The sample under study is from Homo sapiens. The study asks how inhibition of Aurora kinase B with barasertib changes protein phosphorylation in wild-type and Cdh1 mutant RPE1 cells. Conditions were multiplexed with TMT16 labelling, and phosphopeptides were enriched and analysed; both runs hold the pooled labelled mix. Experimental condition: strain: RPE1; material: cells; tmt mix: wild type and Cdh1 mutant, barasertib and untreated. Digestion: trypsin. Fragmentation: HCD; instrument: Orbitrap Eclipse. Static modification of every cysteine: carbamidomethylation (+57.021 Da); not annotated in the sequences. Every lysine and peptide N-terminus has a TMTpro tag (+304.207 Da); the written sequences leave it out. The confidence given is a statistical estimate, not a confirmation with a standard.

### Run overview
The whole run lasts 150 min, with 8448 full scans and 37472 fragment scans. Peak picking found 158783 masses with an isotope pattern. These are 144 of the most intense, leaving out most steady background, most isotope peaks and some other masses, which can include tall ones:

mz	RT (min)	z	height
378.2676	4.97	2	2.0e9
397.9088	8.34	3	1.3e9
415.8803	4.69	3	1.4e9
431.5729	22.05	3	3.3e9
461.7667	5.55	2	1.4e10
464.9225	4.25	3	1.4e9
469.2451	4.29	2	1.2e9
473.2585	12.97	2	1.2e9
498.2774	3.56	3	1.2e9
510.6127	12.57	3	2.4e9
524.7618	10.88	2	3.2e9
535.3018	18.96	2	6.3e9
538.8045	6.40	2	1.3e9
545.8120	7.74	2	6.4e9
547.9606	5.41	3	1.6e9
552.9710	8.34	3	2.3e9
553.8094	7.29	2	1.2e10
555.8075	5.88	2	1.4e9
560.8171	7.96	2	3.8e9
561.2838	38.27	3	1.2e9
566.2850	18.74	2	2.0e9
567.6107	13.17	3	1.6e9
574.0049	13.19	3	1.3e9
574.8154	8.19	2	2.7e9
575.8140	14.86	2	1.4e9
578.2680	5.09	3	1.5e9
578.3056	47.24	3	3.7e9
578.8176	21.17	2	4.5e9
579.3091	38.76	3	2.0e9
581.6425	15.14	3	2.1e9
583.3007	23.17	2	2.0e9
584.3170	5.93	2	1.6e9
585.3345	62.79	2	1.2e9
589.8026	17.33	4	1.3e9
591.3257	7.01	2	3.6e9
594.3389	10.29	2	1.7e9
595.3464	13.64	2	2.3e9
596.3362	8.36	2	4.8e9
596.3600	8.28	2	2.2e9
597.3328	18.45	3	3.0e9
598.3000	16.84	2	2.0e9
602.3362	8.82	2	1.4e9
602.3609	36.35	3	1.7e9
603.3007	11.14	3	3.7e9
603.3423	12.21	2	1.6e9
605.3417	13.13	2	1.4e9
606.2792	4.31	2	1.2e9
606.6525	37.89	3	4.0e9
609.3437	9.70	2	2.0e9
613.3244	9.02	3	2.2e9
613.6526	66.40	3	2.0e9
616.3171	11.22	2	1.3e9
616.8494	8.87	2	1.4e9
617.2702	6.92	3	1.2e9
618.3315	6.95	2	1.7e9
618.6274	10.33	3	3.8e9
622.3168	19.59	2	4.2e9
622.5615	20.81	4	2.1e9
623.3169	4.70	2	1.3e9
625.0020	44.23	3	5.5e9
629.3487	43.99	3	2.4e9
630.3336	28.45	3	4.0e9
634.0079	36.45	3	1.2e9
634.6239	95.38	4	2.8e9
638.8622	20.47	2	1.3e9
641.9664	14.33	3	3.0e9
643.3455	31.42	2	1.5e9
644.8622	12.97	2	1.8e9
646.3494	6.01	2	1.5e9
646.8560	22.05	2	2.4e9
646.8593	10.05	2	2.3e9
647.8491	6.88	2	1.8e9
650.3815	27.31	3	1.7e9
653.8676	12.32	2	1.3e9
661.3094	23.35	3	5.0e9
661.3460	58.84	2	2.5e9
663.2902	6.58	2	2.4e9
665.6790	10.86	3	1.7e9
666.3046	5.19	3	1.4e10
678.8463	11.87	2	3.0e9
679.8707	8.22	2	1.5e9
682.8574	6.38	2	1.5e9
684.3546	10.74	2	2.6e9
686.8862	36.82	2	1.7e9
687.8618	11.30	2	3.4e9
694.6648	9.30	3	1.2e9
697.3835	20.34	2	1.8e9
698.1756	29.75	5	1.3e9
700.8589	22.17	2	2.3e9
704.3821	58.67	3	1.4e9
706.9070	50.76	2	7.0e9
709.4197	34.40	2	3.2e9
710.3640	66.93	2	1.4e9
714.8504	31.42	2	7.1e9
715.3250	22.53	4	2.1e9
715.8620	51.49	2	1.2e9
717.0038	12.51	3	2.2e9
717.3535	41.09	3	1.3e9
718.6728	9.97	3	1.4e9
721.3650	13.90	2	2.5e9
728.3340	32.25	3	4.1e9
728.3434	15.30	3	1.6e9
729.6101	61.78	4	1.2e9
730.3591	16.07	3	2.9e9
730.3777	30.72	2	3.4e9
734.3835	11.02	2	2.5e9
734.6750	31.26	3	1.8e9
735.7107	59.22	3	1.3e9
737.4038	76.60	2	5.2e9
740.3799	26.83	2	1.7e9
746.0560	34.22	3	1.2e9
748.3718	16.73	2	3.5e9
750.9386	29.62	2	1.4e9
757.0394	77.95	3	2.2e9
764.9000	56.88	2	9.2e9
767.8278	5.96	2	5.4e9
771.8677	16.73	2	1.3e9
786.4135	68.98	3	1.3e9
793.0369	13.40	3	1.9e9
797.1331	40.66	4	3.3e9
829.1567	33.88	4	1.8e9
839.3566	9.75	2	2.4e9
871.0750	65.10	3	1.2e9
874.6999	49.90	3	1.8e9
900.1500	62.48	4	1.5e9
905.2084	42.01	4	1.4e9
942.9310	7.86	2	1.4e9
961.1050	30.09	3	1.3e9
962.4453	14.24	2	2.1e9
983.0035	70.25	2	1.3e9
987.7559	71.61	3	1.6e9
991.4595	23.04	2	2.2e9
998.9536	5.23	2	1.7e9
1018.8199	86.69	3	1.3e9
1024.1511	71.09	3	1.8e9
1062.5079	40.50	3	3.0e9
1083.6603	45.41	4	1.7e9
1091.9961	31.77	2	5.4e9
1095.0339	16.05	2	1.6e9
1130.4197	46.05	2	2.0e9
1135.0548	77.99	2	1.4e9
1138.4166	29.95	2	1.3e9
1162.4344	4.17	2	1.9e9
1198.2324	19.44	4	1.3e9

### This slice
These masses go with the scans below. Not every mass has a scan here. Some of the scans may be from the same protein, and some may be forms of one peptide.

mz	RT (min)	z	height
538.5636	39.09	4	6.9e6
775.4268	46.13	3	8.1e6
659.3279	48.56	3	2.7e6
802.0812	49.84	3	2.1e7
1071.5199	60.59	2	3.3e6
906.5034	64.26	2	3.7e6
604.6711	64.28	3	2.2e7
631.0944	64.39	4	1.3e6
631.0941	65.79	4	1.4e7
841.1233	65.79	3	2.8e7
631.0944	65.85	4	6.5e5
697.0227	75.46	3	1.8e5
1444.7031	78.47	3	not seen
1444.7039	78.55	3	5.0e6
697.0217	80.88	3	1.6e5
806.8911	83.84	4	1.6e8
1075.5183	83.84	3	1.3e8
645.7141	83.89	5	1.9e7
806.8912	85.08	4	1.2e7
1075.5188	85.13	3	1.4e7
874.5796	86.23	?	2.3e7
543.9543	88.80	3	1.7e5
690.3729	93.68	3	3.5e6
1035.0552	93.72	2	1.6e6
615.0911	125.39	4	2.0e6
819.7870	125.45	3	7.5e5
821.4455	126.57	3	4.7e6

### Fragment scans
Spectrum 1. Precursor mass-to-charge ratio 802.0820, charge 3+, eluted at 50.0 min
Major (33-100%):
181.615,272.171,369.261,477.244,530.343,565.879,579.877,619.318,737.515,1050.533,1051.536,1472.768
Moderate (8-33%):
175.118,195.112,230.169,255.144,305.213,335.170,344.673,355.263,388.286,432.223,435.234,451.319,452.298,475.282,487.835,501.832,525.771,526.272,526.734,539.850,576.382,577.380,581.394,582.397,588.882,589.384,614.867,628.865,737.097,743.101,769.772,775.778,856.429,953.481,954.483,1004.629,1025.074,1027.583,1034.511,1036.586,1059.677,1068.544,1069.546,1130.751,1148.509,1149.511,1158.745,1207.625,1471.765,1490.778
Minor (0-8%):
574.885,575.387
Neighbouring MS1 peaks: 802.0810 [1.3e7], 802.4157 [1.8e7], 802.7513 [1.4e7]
Peak annotations:
175.118  y1
195.112  PP internal
255.144  y2-NH3
272.171  y2
305.213  intact tag
344.673  y6-H3PO4 2+
369.261  b1 2+
435.234  y3
452.298  b3-H3PO4 2+
477.244  y9-H3PO4 2+
501.832  b4-H3PO4 2+
525.771  y10-H3PO4 2+
530.343  b5-H3PO4 2+
579.877  b6-H3PO4 2+
619.318  y5
628.865  b6 2+
737.515  b1
856.429  y8-H3PO4
953.481  y9-H3PO4
954.483  y9-H3PO4 M+1
1050.533  y10-H3PO4
1051.536  y10-H3PO4 M+1
1059.677  b5-H3PO4
1148.509  y10
1149.511  y10 M+1
1158.745  b6-H3PO4
Putative peptide: KPS[+79.9663]VGVPPPAS[+79.9663]PSYPR
P(correct): 99%
Source protein: NHS-like protein 3 (NHSL3, Q9P206)

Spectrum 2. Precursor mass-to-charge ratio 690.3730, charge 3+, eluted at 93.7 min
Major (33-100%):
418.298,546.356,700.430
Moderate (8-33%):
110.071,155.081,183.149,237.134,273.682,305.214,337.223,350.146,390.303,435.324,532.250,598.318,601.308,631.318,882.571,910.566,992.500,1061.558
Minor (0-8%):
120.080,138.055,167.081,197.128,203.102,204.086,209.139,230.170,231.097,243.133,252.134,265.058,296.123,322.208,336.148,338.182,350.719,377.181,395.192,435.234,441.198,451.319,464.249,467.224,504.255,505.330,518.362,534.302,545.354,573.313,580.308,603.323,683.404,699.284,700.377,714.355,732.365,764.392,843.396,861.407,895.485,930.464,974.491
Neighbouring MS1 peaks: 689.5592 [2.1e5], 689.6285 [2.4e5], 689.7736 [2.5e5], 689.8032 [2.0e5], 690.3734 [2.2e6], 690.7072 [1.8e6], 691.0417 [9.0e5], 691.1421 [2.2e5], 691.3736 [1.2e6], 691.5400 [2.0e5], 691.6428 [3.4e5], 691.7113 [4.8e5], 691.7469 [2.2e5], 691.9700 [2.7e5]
Peak annotations:
110.071  imm H
155.081  PG internal
203.102  TE-CO internal
209.139  VH-CO internal
231.097  TE internal
237.134  VH internal
243.133  y2-H2O
252.134  PGP internal
265.058  PS[+79.9663] internal
305.214  intact tag
338.182  TVH internal
390.303  a1
418.298  b1
435.234  PTVH internal
467.224  HVTE internal
518.362  a2
534.302  PTVHV internal
546.356  b2
580.308  y5-H2O
598.318  y5
683.404  b4-NH3
699.284  PS[+79.9663]PTVH internal
700.430  b4
882.571  a6
895.485  y8
910.566  b6
1061.558  y10-H3PO4
Putative peptide: LQPGPLPS[+79.9663]PTVHVTEL
P(correct): 90%
Source protein: Wilms tumor protein 1-interacting protein (WTIP, A6NIX2)

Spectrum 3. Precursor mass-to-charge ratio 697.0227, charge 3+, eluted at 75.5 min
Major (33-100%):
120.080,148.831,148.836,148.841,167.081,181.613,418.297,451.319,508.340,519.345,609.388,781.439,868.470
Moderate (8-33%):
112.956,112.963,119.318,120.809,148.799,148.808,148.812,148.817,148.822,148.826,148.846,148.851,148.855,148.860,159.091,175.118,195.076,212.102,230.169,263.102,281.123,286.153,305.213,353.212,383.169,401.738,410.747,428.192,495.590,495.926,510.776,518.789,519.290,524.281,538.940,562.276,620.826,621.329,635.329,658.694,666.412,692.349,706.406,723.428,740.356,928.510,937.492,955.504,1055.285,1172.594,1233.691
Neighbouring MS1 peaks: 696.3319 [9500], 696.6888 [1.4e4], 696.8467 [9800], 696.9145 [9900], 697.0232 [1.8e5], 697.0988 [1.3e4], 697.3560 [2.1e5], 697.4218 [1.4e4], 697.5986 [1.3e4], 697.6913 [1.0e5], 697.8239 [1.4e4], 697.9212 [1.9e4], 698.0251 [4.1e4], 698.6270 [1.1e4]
Peak annotations:
120.080  imm F
305.213  intact tag
353.212  y4-H2O 2+
401.738  y5-H2O 2+
410.747  y5 2+
418.297  b1
451.319  y1
508.340  y2
518.789  y7-H3PO4 2+
519.290  y7-H3PO4 2+ M+1
519.345  b2
609.388  y3
666.412  b3
706.406  y4-NH3
723.428  y4
781.439  b4
868.470  b5
937.492  b6-H2O
955.504  b6
Putative peptide: LTFDSSFS[+79.9663]PNTGK
P(correct): 99%
Source protein: Non-selective voltage-gated ion channel VDAC1 (VDAC1, P21796)

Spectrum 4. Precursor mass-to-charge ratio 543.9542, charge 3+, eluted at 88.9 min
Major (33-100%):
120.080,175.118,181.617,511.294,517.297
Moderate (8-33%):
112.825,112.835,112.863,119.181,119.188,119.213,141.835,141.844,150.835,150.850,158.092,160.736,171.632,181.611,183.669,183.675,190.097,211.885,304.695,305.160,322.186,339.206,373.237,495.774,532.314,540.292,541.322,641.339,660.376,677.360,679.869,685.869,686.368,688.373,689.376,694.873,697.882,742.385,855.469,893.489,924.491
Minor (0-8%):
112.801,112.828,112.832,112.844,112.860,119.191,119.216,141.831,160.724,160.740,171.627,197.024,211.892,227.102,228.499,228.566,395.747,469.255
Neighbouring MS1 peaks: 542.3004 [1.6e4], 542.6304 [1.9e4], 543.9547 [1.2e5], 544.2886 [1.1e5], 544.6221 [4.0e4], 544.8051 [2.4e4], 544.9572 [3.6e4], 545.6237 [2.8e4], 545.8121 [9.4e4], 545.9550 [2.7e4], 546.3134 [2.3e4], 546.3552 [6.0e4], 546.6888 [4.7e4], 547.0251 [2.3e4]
Peak annotations:
120.080  imm F
158.092  y1-NH3
175.118  y1
304.695  b2 2+
305.160  y2-NH3
322.186  y2
339.206  b3-H3PO4 2+
395.747  b4-H3PO4 2+
469.255  y3
511.294  p-H3PO4 3+
532.314  b7-H3PO4 2+
540.292  y4
641.339  y5
742.385  y6
855.469  y7
924.491  y8-H3PO4
Putative peptide: FRS[+79.9663]LTTAFFR
P(correct): 99%
Source protein: Ras-related protein Rab-27A (RAB27A, P51159) (or a close relative)

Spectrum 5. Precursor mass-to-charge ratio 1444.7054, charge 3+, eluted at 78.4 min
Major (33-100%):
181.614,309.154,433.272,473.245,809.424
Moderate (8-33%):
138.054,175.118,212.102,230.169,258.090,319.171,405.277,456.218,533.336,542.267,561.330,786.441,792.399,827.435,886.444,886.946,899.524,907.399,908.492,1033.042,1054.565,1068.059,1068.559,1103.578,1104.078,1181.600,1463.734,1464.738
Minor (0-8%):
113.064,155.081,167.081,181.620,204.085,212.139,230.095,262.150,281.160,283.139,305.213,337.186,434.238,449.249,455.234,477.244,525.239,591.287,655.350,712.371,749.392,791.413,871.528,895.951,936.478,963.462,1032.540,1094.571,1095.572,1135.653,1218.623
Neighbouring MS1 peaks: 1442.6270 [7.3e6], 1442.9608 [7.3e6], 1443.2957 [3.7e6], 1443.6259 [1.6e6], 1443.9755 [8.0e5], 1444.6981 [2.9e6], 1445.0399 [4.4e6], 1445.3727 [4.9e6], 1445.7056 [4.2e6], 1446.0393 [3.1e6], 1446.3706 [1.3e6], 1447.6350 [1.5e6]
Peak annotations:
155.081  PG internal
175.118  y1
212.102  PN internal
230.095  PC-CO internal
258.090  PC internal
262.150  y2
283.139  NPA internal
305.213  intact tag
309.154  PPN internal
319.171  y3
405.277  a1
433.272  b1
455.234  y5-H2O
456.218  y5-NH3
473.245  y5
477.244  PPNPA internal
533.336  a2
542.267  y6-H3PO4
561.330  b2
591.287  PPNPAN internal
655.350  y7-H3PO4
712.371  y8-H3PO4
786.441  b4
809.424  y9-H3PO4
871.528  a5
886.444  y18-H3PO4 2+
886.946  y18-H3PO4 2+ M+1
899.524  b5
907.399  y9
908.492  y10-H3PO4
1032.540  b18 2+
1033.042  b18 2+ M+1
1068.059  b19 2+
1068.559  b19 2+ M+1
1094.571  y11-H3PO4
1095.572  y11-H3PO4 M+1
1103.578  b20 2+
1104.078  b20 2+ M+1
1135.653  b7-NH3
1181.600  y12-H3PO4
1463.734  y15-H3PO4
1464.738  y15-H3PO4 M+1
Putative peptide: QQPQLPRPPTTGGSEGAGAAPCPPNPANSWVPGLS[+79.9663]PGGSR
P(correct): 99%
Source protein: NHS-like protein 3 (NHSL3, Q9P206)

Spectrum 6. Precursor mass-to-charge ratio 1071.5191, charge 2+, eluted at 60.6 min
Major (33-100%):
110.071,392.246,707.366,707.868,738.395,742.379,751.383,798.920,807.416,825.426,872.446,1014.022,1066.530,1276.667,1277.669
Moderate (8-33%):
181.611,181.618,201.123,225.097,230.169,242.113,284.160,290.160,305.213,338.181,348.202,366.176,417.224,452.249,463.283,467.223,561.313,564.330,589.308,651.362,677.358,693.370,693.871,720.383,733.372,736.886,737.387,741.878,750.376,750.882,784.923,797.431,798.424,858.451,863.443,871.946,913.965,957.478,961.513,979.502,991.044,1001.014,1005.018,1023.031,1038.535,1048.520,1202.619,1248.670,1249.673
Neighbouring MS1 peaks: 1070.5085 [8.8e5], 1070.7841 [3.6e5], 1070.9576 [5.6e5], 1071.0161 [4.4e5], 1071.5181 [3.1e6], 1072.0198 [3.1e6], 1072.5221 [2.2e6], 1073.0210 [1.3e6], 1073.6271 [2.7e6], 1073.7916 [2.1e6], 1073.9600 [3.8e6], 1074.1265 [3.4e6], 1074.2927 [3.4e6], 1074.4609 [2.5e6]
Peak annotations:
110.071  imm H
201.123  y2-H2O
242.113  SPG internal
305.213  intact tag
348.202  PLH internal
392.246  b1
452.249  PGSPL internal
463.283  b2
564.330  b3
589.308  PGSPLH internal
651.362  b4
707.366  b12 2+
720.383  b5-H2O
738.395  b5
741.878  b13-H3PO4 2+
797.431  a6
798.424  b14-H3PO4 2+
807.416  b6-H2O
825.426  b6
979.502  b8
1038.535  a9
1048.520  b9-H2O
1066.530  b9
1248.670  a11
1249.673  a11 M+1
1276.667  b11
1277.669  b11 M+1
Putative peptide: SATSSSPGSPLHS[+79.9663]LETSL
P(correct): 85%
Lower-ranked matches: SATSSSPGSPIHS[+79.9663]LETSL (5%); SATSSSPGSPLHSLETS[+79.9663]L (5%)
Source protein: Plasma membrane calcium-transporting ATPase 1 (ATP2B1, P20020) (or a close relative)

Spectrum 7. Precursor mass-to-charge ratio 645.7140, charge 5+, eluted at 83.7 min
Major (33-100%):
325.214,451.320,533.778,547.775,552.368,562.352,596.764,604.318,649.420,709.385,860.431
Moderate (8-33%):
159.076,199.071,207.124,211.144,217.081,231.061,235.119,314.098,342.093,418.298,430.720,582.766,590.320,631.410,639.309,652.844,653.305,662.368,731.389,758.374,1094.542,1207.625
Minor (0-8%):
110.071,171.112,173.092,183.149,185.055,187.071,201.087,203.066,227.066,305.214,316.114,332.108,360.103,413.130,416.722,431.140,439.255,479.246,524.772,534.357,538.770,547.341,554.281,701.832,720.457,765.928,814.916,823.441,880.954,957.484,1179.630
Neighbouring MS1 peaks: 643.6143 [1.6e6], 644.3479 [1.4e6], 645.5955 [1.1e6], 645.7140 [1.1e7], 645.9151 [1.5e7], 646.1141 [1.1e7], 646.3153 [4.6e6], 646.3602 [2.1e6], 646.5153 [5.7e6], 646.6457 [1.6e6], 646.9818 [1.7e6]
Peak annotations:
110.071  imm H
159.076  DA-CO internal
173.092  AE-CO internal
183.149  IP-CO internal
187.071  DA internal
199.071  DT-H2O internal
201.087  AE internal
203.066  DD-CO internal
207.124  PH-CO internal
211.144  IP internal
217.081  DT internal
231.061  DD internal
235.119  PH internal
305.214  intact tag
314.098  DDT-H2O internal
316.114  DAE internal
325.214  y3 2+
332.108  DDT internal
342.093  EDD-H2O internal
360.103  EDD internal
418.298  b1
431.140  DAED internal
439.255  PLID internal
451.320  y1
534.357  y2-H2O
547.341  b2
547.775  b7-H3PO4 2+
552.368  y2
554.281  PLIDD internal
596.764  b7 2+
604.318  b8-H3PO4 2+
631.410  y3-H2O
649.420  y3
652.844  b9-H3PO4 2+
653.305  b8 2+
662.368  b3
701.832  b9 2+
709.385  b10-H3PO4 2+
720.457  y4
731.389  b4-H3PO4
758.374  b10 2+
765.928  b11-H3PO4 2+
814.916  b11 2+
823.441  b12-H3PO4 2+
860.431  b5-H3PO4
880.954  b13-H3PO4 2+
957.484  b6-H3PO4
1094.542  b7-H3PO4
1207.625  b8-H3PO4
Putative peptide: IEDS[+79.9663]EPHIPLIDDTDAEDDAPTK
P(correct): 99%
Source protein: Plasma membrane calcium-transporting ATPase 1 (ATP2B1, P20020)

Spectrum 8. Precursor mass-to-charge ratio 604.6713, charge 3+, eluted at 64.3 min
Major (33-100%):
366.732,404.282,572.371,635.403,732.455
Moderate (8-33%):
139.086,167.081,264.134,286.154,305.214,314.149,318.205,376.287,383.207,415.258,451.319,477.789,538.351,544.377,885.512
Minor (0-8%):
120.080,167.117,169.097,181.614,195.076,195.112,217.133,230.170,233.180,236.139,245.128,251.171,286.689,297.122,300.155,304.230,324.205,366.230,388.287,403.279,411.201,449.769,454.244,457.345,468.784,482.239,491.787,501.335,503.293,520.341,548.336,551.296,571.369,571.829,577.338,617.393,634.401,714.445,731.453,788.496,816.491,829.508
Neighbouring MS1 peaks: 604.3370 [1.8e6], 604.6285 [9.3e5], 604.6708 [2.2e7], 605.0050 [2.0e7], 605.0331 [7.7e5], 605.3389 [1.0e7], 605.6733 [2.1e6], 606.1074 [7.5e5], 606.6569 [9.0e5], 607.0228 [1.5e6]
Peak annotations:
120.080  imm F
167.117  PP-CO internal
169.097  PA internal
195.112  PP internal
217.133  PF-CO internal
245.128  PF internal
305.214  intact tag
318.205  y3 2+
366.732  y4 2+
376.287  a1
404.282  b1
415.258  y5 2+
449.769  y6-H3PO4 2+
451.319  y1
501.335  b2
520.341  y2-H2O
538.351  y2
544.377  a3
571.829  y8-H3PO4 2+
572.371  b3
617.393  y3-H2O
635.403  y3
714.445  y4-H2O
732.455  y4
788.496  a5
816.491  b5
829.508  y5
885.512  b6-H3PO4
Putative peptide: VPAPFS[+79.9663]PPPSK
P(correct): 99%
Source protein: NHS-like protein 3 (NHSL3, Q9P206)

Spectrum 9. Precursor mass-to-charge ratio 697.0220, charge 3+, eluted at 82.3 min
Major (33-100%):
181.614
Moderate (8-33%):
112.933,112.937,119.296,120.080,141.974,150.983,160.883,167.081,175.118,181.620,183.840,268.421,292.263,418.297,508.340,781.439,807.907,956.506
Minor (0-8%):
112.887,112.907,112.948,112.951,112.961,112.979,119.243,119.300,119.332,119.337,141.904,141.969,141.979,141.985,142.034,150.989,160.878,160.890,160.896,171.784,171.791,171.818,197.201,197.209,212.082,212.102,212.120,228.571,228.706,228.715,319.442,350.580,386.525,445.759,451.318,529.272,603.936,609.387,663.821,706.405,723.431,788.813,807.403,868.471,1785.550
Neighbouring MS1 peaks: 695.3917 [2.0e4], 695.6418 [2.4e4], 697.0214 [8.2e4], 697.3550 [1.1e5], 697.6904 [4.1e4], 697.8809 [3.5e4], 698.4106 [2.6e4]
Same precursor as scan 3, but 7 min later. Recurring here: scan 3's b1, b4, b5, y1, y2, y3 and y4.
Peak annotations:
120.080  imm F
418.297  b1
451.318  y1
508.340  y2
609.387  y3
706.405  y4-NH3
723.431  y4
781.439  b4
868.471  b5
Putative peptide: LTFDSSFS[+79.9663]PNTGK
P(correct): 75%
Lower-ranked matches: LTFDSS[+79.9663]FSPNTGK (20%)
Positional isomers that this scan does not fully resolve.
Source protein: Non-selective voltage-gated ion channel VDAC1 (VDAC1, P21796)

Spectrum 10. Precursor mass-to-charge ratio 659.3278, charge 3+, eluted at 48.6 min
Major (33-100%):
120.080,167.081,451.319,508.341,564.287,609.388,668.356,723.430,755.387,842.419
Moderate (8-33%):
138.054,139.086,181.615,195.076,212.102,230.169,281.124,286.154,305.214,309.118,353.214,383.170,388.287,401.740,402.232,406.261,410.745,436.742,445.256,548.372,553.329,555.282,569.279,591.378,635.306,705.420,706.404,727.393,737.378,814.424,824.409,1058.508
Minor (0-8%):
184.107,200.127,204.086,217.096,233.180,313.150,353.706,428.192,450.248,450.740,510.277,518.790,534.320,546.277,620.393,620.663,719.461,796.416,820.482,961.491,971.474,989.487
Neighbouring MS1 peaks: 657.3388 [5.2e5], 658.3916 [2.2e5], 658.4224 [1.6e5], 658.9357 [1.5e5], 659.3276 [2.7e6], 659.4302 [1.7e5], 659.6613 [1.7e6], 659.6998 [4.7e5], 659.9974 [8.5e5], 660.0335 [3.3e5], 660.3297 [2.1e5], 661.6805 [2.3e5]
Relative to scan 3, this peptide measures about 113.08 Da lighter. The peaks in common include scan 3's y1, y2, y3, y4 and y5 2+. Moved by the same mass: scan 3's b2 to 406.261 (b1 here), b3 to 553.329 (b2 here), b4 to 668.356 (b3 here), b5 to 755.387 (b4 here), b6 to 842.419 (b5 here).
Peak annotations:
120.080  imm F
184.107  PN-CO internal
212.102  PN internal
305.214  intact tag
313.150  PNT internal
353.214  y4-H2O 2+
353.706  y4-NH3 2+
401.740  y5-H2O 2+
402.232  y5-NH3 2+
406.261  b1
410.745  y5 2+
445.256  y6-H3PO4 2+
451.319  y1
508.341  y2
518.790  y7-H3PO4 2+
553.329  b2
591.378  y3-H2O
609.388  y3
668.356  b3
705.420  y4-H2O
706.404  y4-NH3
723.430  y4
727.393  a4
737.378  b4-H2O
755.387  b4
814.424  a5
820.482  y5
824.409  b5-H2O
842.419  b5
961.491  a6
971.474  b6-H2O
989.487  b6
1058.508  b7-H3PO4
Putative peptide: TFDSSFS[+79.9663]PNTGK
P(correct): 99%
Source protein: Non-selective voltage-gated ion channel VDAC1 (VDAC1, P21796)

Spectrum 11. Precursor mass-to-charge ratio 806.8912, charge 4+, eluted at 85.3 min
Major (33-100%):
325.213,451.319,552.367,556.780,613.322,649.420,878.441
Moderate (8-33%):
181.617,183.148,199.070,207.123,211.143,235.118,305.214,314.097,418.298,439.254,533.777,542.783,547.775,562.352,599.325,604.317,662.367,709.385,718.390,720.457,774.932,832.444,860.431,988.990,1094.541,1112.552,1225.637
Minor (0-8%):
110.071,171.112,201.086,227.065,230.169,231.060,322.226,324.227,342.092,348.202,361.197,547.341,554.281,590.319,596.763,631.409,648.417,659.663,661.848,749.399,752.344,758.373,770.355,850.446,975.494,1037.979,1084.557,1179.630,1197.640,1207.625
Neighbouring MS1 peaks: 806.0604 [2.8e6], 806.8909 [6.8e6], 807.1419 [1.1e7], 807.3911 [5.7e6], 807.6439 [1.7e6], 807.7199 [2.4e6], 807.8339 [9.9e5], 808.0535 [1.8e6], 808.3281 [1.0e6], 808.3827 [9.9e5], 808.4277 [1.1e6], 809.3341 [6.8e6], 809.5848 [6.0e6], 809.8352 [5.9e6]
The same neutral mass as scan 7, in a different charge state, but 2 min later. A modification may sit on another residue here, which would move the fragments between the two sites. Recurring here: scan 7's b1, b2, b3, y1, y2, y3, y3 2+ and y4.
Peak annotations:
110.071  imm H
183.148  IP-CO internal
201.086  AE internal
207.123  PH-CO internal
211.143  IP internal
231.060  DD internal
235.118  PH internal
305.214  intact tag
324.227  IPL internal
325.213  y3 2+
348.202  PHI internal
418.298  b1
439.254  PLID internal
451.319  y1
547.341  b2
547.775  b7-H2O 2+
552.367  y2
554.281  PLIDD internal
556.780  b7 2+
604.317  b8-H2O 2+
613.322  b8 2+
631.409  y3-H2O
649.420  y3
661.848  b9 2+
662.367  b3
709.385  b10-H2O 2+
718.390  b10 2+
720.457  y4
749.399  b4
774.932  b11 2+
832.444  b12 2+
850.446  a5
860.431  b5-H2O
878.441  b5
975.494  b6
988.990  b15-H3PO4 2+
1037.979  b15 2+
1084.557  a7
1094.541  b7-H2O
1112.552  b7
1197.640  a8
1207.625  b8-H2O
1225.637  b8
Putative peptide: IEDSEPHIPLIDDT[+79.9663]DAEDDAPTK
P(correct): 99%
Source protein: Plasma membrane calcium-transporting ATPase 1 (ATP2B1, P20020)

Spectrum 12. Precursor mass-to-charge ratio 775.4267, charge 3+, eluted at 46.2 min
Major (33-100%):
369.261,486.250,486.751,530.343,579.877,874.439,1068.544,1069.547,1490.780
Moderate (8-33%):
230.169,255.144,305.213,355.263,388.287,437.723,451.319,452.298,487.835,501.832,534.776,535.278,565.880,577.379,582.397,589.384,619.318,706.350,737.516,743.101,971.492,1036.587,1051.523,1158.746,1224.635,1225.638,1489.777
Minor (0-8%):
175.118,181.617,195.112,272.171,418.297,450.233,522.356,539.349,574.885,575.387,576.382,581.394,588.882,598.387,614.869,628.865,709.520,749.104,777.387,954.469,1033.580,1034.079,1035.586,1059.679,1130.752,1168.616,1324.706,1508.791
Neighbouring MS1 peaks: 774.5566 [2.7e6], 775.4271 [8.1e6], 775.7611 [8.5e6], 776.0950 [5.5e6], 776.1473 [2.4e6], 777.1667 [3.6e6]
Compared with scan 1, the neutral mass is about 79.97 Da lighter. Shared peaks include scan 1's b1, b1 2+, b6 2+, y1, y2 and y5. Shifted by that mass: scan 1's y10 to 1068.544.
Peak annotations:
175.118  y1
195.112  PP internal
255.144  y2-NH3
272.171  y2
305.213  intact tag
369.261  b1 2+
437.723  y8 2+
450.233  PPPAS internal
452.298  b3-H3PO4 2+
486.250  y9 2+
486.751  y9 2+ M+1
501.832  b4-H3PO4 2+
530.343  b5-H3PO4 2+
534.776  y10 2+
535.278  y10 2+ M+1
579.877  b6-H3PO4 2+
619.318  y5
628.865  b6 2+
706.350  y6
709.520  a1
737.516  b1
777.387  y7
874.439  y8
954.469  y9-NH3
971.492  y9
1051.523  y10-NH3
1059.679  b5-H3PO4
1068.544  y10
1069.547  y10 M+1
1158.746  b6-H3PO4
1224.635  y12
1489.777  y15-H3PO4
Putative peptide: KPS[+79.9663]VGVPPPASPSYPR
P(correct): 99%
Source protein: NHS-like protein 3 (NHSL3, Q9P206)

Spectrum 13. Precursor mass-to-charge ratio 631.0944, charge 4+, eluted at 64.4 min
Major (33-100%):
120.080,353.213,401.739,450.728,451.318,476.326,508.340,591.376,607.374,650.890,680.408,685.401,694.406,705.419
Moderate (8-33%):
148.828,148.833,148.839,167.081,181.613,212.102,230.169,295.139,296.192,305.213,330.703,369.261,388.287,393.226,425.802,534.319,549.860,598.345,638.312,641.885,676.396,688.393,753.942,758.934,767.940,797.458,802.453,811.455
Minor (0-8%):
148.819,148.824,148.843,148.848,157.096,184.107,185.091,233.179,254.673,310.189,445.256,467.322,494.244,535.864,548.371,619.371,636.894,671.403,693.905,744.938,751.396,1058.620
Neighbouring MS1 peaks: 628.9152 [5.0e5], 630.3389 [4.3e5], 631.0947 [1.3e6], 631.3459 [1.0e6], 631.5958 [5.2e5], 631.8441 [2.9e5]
Peak annotations:
120.080  imm F
157.096  SP-CO internal
167.081  SP-H2O internal
184.107  PN-CO internal
185.091  SP internal
212.102  PN internal
254.673  y2 2+
296.192  y3-H3PO4 2+
305.213  intact tag
353.213  y4-H3PO4 2+
369.261  b1 2+
401.739  y5-H3PO4 2+
425.802  b2 2+
445.256  y6-H3PO4 2+
450.728  y5 2+
451.318  y1
467.322  b3-H2O 2+
476.326  b3 2+
494.244  y6 2+
508.340  y2
549.860  b4 2+
591.376  y3-H3PO4
607.374  b5 2+
641.885  b6-H2O 2+
650.890  b6 2+
685.401  b7-H2O 2+
694.406  b7 2+
705.419  y4-H3PO4
758.934  b8-H2O 2+
767.940  b8 2+
802.453  b9-H2O 2+
811.455  b9 2+
Putative peptide: KLTFDSSFSPNT[+79.9663]GK
P(correct): 99%
Source protein: Non-selective voltage-gated ion channel VDAC1 (VDAC1, P21796)

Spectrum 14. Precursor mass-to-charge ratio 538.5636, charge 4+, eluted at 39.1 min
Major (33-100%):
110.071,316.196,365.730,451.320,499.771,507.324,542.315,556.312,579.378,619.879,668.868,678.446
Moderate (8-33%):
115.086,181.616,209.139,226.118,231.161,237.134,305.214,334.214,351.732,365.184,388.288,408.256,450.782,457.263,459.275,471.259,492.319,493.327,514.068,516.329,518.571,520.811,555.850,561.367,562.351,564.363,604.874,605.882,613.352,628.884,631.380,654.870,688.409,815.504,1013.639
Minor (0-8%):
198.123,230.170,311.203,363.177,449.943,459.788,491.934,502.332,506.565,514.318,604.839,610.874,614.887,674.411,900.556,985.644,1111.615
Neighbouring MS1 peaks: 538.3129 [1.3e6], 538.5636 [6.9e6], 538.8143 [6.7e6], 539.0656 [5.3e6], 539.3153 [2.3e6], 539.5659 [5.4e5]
Peak annotations:
110.071  imm H
198.123  PQ-CO internal
209.139  HV-CO internal
226.118  PQ internal
231.161  b1 2+
237.134  HV internal
305.214  intact tag
316.196  b3-H3PO4 2+
363.177  PQH internal
365.184  b3 2+
365.730  b4-H3PO4 2+
408.256  y4 2+
450.782  b6-H3PO4 2+
451.320  y1
471.259  b5 2+
491.934  b10 3+
499.771  b6 2+
507.324  b7-H3PO4 2+
514.068  p-H3PO4 4+
514.318  p-H3PO4 4+ M+1
520.811  y6 2+
555.850  b8-H3PO4 2+
556.312  b7 2+
561.367  y2-H2O
562.351  y2-NH3
579.378  y2
604.839  b8 2+
619.879  b9-H3PO4 2+
631.380  b3-H3PO4
668.868  b9 2+
678.446  y3
688.409  b10-H3PO4 2+
815.504  y4
900.556  b6-H3PO4
1013.639  b7-H3PO4
1111.615  b7
Putative peptide: RST[+79.9663]VLGLPQHVQK
P(correct): 75%
Lower-ranked matches: RS[+79.9663]TVLGLPQHVQK (25%)
Positional isomers that this scan does not fully resolve.
Source protein: NHS-like protein 3 (NHSL3, Q9P206)

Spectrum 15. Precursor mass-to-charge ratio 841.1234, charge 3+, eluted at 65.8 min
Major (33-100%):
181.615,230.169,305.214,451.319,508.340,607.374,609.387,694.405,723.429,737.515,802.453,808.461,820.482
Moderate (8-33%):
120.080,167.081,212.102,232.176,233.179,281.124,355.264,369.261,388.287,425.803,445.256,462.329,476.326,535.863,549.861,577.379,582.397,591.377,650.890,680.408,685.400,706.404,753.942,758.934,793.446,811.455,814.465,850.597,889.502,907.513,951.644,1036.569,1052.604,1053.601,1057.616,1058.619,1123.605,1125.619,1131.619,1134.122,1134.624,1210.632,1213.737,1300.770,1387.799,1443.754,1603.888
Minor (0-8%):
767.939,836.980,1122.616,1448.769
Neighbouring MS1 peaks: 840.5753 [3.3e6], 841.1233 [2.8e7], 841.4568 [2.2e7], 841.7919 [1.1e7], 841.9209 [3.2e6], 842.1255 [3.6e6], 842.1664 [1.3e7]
The same neutral mass as scan 13, at another charge. A modification may sit on another residue here, which would move the fragments between the two sites. Shared peaks include that scan's b3 2+, b4 2+, b5 2+, b6 2+, b7 2+, b8 2+, y1 and y2.
Peak annotations:
120.080  imm F
212.102  PN internal
305.214  intact tag
369.261  b1 2+
425.803  b2 2+
445.256  y6-H3PO4 2+
451.319  y1
476.326  b3 2+
508.340  y2
549.861  b4 2+
591.377  y3-H2O
607.374  b5 2+
609.387  y3
650.890  b6 2+
685.400  b7-H2O 2+
694.405  b7 2+
706.404  y4-NH3
723.429  y4
737.515  b1
758.934  b8-H2O 2+
767.939  b8 2+
802.453  b9-H3PO4 2+
808.461  p-H3PO4 3+
820.482  y5
850.597  b2
889.502  y6-H3PO4
951.644  b3
1036.569  y7-H3PO4
1123.605  y8-H3PO4
1210.632  y9-H3PO4
1213.737  b5
1300.770  b6
1387.799  b7
1603.888  b9-H3PO4
Putative peptide: KLTFDSSFS[+79.9663]PNTGK
P(correct): 98%
Source protein: Non-selective voltage-gated ion channel VDAC1 (VDAC1, P21796)

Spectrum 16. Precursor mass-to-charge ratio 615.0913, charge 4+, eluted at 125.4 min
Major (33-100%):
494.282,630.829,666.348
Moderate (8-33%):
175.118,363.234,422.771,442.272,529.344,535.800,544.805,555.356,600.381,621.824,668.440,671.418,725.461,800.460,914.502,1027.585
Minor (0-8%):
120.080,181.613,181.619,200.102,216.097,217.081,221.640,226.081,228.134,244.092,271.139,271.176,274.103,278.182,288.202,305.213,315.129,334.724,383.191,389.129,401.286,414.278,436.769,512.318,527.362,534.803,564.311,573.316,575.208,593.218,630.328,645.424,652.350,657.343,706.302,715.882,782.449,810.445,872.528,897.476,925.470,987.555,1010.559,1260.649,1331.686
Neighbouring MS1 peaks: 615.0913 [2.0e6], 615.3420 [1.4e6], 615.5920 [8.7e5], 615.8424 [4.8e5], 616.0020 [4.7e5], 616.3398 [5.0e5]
Peak annotations:
120.080  imm F
175.118  y1
200.102  AQ internal
216.097  NE-CO internal
217.081  DT internal
221.640  b1 2+
226.081  NE-H2O internal
228.134  LN internal
244.092  NE internal
271.139  AAQ internal
271.176  y2-NH3
274.103  DTG internal
278.182  b2 2+
288.202  y2
305.213  intact tag
315.129  NEA internal
334.724  b3 2+
363.234  b4 2+
389.129  DTGD internal
401.286  y3
414.278  a1
436.769  b5 2+
442.272  b1
494.282  b6 2+
512.318  y4-NH3
527.362  a2
529.344  y4
535.800  b7-H2O 2+
544.805  b7 2+
555.356  b2
564.311  b8-H2O 2+
573.316  b8 2+
600.381  y5
621.824  b9-H2O 2+
630.829  b9 2+
657.343  b10-H2O 2+
666.348  b10 2+
668.440  b3
671.418  y6
715.882  b11 2+
725.461  b4
782.449  y7-H2O
800.460  y7
872.528  b5
897.476  y8-NH3
914.502  y8
987.555  b6
1010.559  y9-NH3
1027.585  y9
1260.649  b9
1331.686  b10
Putative peptide: HILGFDTGDAVLNEAAQILR
P(correct): 99%
Source protein: RNA transcription, translation and transport factor protein (RTRAF, Q9Y224)

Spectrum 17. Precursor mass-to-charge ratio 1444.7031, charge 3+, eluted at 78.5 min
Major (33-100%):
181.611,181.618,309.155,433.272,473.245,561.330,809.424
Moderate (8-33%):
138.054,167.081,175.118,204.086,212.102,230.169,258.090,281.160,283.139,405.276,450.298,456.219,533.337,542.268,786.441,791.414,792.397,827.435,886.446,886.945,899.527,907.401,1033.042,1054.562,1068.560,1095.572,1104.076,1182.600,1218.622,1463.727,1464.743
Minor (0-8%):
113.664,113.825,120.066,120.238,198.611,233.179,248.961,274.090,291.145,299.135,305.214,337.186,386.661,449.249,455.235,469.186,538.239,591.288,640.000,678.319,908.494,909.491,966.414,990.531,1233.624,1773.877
The same precursor as scan 5 and at about the same time. Recurring here: that scan's b1, b2, b4, b5, y1, y5 and y9.
Peak annotations:
175.118  y1
212.102  PGG internal
283.139  NPA internal
299.135  PGGS internal
305.214  intact tag
309.155  PPN internal
405.276  a1
433.272  b1
455.235  y5-H2O
456.219  y5-NH3
469.186  CPPN internal
473.245  y5
533.337  a2
542.268  y6-H3PO4
561.330  b2
591.288  PPNPAN internal
786.441  b4
809.424  y9-H3PO4
886.446  y18-H3PO4 2+
886.945  y18-H3PO4 2+ M+1
899.527  b5
907.401  y9
908.494  y10-H3PO4
909.491  y10-H3PO4 M+1
1463.727  y15-H3PO4
Putative peptide: QQPQLPRPPTTGGSEGAGAAPCPPNPANSWVPGLS[+79.9663]PGGSR
P(correct): 90%
Source protein: NHS-like protein 3 (NHSL3, Q9P206)

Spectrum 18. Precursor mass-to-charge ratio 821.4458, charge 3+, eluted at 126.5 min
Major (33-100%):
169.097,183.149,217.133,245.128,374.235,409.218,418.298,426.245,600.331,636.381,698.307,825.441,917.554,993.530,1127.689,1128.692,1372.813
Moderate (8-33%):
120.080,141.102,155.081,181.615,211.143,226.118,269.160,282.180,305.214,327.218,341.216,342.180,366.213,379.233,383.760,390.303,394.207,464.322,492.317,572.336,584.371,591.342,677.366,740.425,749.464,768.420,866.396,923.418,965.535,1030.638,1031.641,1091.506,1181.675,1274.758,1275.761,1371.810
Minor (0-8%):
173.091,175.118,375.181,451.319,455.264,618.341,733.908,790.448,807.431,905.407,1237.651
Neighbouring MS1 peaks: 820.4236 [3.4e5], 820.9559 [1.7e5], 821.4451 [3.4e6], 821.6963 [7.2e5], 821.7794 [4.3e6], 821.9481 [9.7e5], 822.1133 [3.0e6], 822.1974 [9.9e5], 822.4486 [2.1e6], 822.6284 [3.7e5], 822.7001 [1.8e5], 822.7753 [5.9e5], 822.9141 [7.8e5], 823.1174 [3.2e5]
Peak annotations:
120.080  imm F
141.102  PA-CO internal
155.081  GP internal
169.097  PA internal
175.118  y1
183.149  PL-CO internal
211.143  PL internal
217.133  PF-CO internal
226.118  PAG internal
245.128  PF internal
282.180  LPA internal
305.214  intact tag
342.180  PFP internal
379.233  PLPA internal
394.207  PAGPA internal
409.218  y4-NH3
426.245  y4
455.264  PFPL internal
492.317  PLPAL internal
600.331  b3-H3PO4
636.381  y6
698.307  b3
749.464  y7
768.420  b5-H3PO4
790.448  y16-NH3 2+
825.441  b6-H3PO4
866.396  b5
905.407  b6-H2O
917.554  y9
923.418  b6
993.530  b8-H3PO4
1030.638  y10
1031.641  y10 M+1
1091.506  b8
1127.689  y11
1128.692  y11 M+1
1237.651  b10-H3PO4
1274.758  y12
1275.761  y12 M+1
1371.810  y13
Putative peptide: S[+79.9663]PEPAGPAPFPLPALPLPPGR
P(correct): 99%
Source protein: Wilms tumor protein 1-interacting protein (WTIP, A6NIX2)

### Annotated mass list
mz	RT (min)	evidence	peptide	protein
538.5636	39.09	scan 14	RST[+79.9663]VLGLPQHVQK (site uncertain)	NHSL3
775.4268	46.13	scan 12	KPS[+79.9663]VGVPPPASPSYPR	NHSL3
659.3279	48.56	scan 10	TFDSSFS[+79.9663]PNTGK	VDAC1
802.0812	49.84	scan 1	KPS[+79.9663]VGVPPPAS[+79.9663]PSYPR	NHSL3
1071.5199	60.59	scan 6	SATSSSPGSPLHS[+79.9663]LETSL (site uncertain)	ATP2B1 (or a close relative)
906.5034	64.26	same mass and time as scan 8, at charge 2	VPAPFS[+79.9663]PPPSK	NHSL3
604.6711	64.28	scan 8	VPAPFS[+79.9663]PPPSK	NHSL3
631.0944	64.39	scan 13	KLTFDSSFSPNT[+79.9663]GK	VDAC1
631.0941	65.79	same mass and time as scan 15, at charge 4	KLTFDSSFS[+79.9663]PNTGK	VDAC1
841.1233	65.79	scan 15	KLTFDSSFS[+79.9663]PNTGK	VDAC1
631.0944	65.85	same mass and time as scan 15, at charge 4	KLTFDSSFS[+79.9663]PNTGK	VDAC1
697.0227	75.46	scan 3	LTFDSSFS[+79.9663]PNTGK	VDAC1
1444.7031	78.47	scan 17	QQPQLPRPPTTGGSEGAGAAPCPPNPANSWVPGLS[+79.9663]PGGSR	NHSL3
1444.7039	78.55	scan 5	QQPQLPRPPTTGGSEGAGAAPCPPNPANSWVPGLS[+79.9663]PGGSR	NHSL3
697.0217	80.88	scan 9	LTFDSSFS[+79.9663]PNTGK (site uncertain)	VDAC1
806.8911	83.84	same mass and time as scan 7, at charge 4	IEDS[+79.9663]EPHIPLIDDTDAEDDAPTK	ATP2B1
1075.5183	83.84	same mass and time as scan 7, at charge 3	IEDS[+79.9663]EPHIPLIDDTDAEDDAPTK	ATP2B1
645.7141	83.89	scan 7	IEDS[+79.9663]EPHIPLIDDTDAEDDAPTK	ATP2B1
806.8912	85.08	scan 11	IEDSEPHIPLIDDT[+79.9663]DAEDDAPTK	ATP2B1
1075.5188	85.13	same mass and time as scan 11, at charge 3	IEDSEPHIPLIDDT[+79.9663]DAEDDAPTK	ATP2B1
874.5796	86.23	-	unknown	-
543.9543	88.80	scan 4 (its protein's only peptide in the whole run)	FRS[+79.9663]LTTAFFR	RAB27A (or a close relative) (rests on one peptide)
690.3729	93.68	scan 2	LQPGPLPS[+79.9663]PTVHVTEL	WTIP
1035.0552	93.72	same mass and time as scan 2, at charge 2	LQPGPLPS[+79.9663]PTVHVTEL	WTIP
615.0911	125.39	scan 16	HILGFDTGDAVLNEAAQILR	RTRAF
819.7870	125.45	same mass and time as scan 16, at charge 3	HILGFDTGDAVLNEAAQILR	RTRAF
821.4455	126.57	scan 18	S[+79.9663]PEPAGPAPFPLPALPLPPGR	WTIP

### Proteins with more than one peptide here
- Scans 1, 5, 8, 12, 14 and 17: 4 peptides of NHS-like protein 3 (NHSL3, Q9P206). These scans cover residues 160-172, 470-509, 607-617 and 969-984 of its 1035 residues.
- Scans 2 and 18: 2 peptides of Wilms tumor protein 1-interacting protein (WTIP, A6NIX2). These scans cover residues 171-191 and 415-430 of its 430 residues.
- Scans 3, 9, 10, 13 and 15: 3 peptides of Non-selective voltage-gated ion channel VDAC1 (VDAC1, P21796). These scans cover residues 96-109 of its 283 residues.
- Scans 6, 7 and 11: 2 peptides of Plasma membrane calcium-transporting ATPase 1 (ATP2B1, P20020). These scans cover residues 1152-1174 and 1203-1220 of its 1220 residues. 1 of the peptides could also come from a close relative.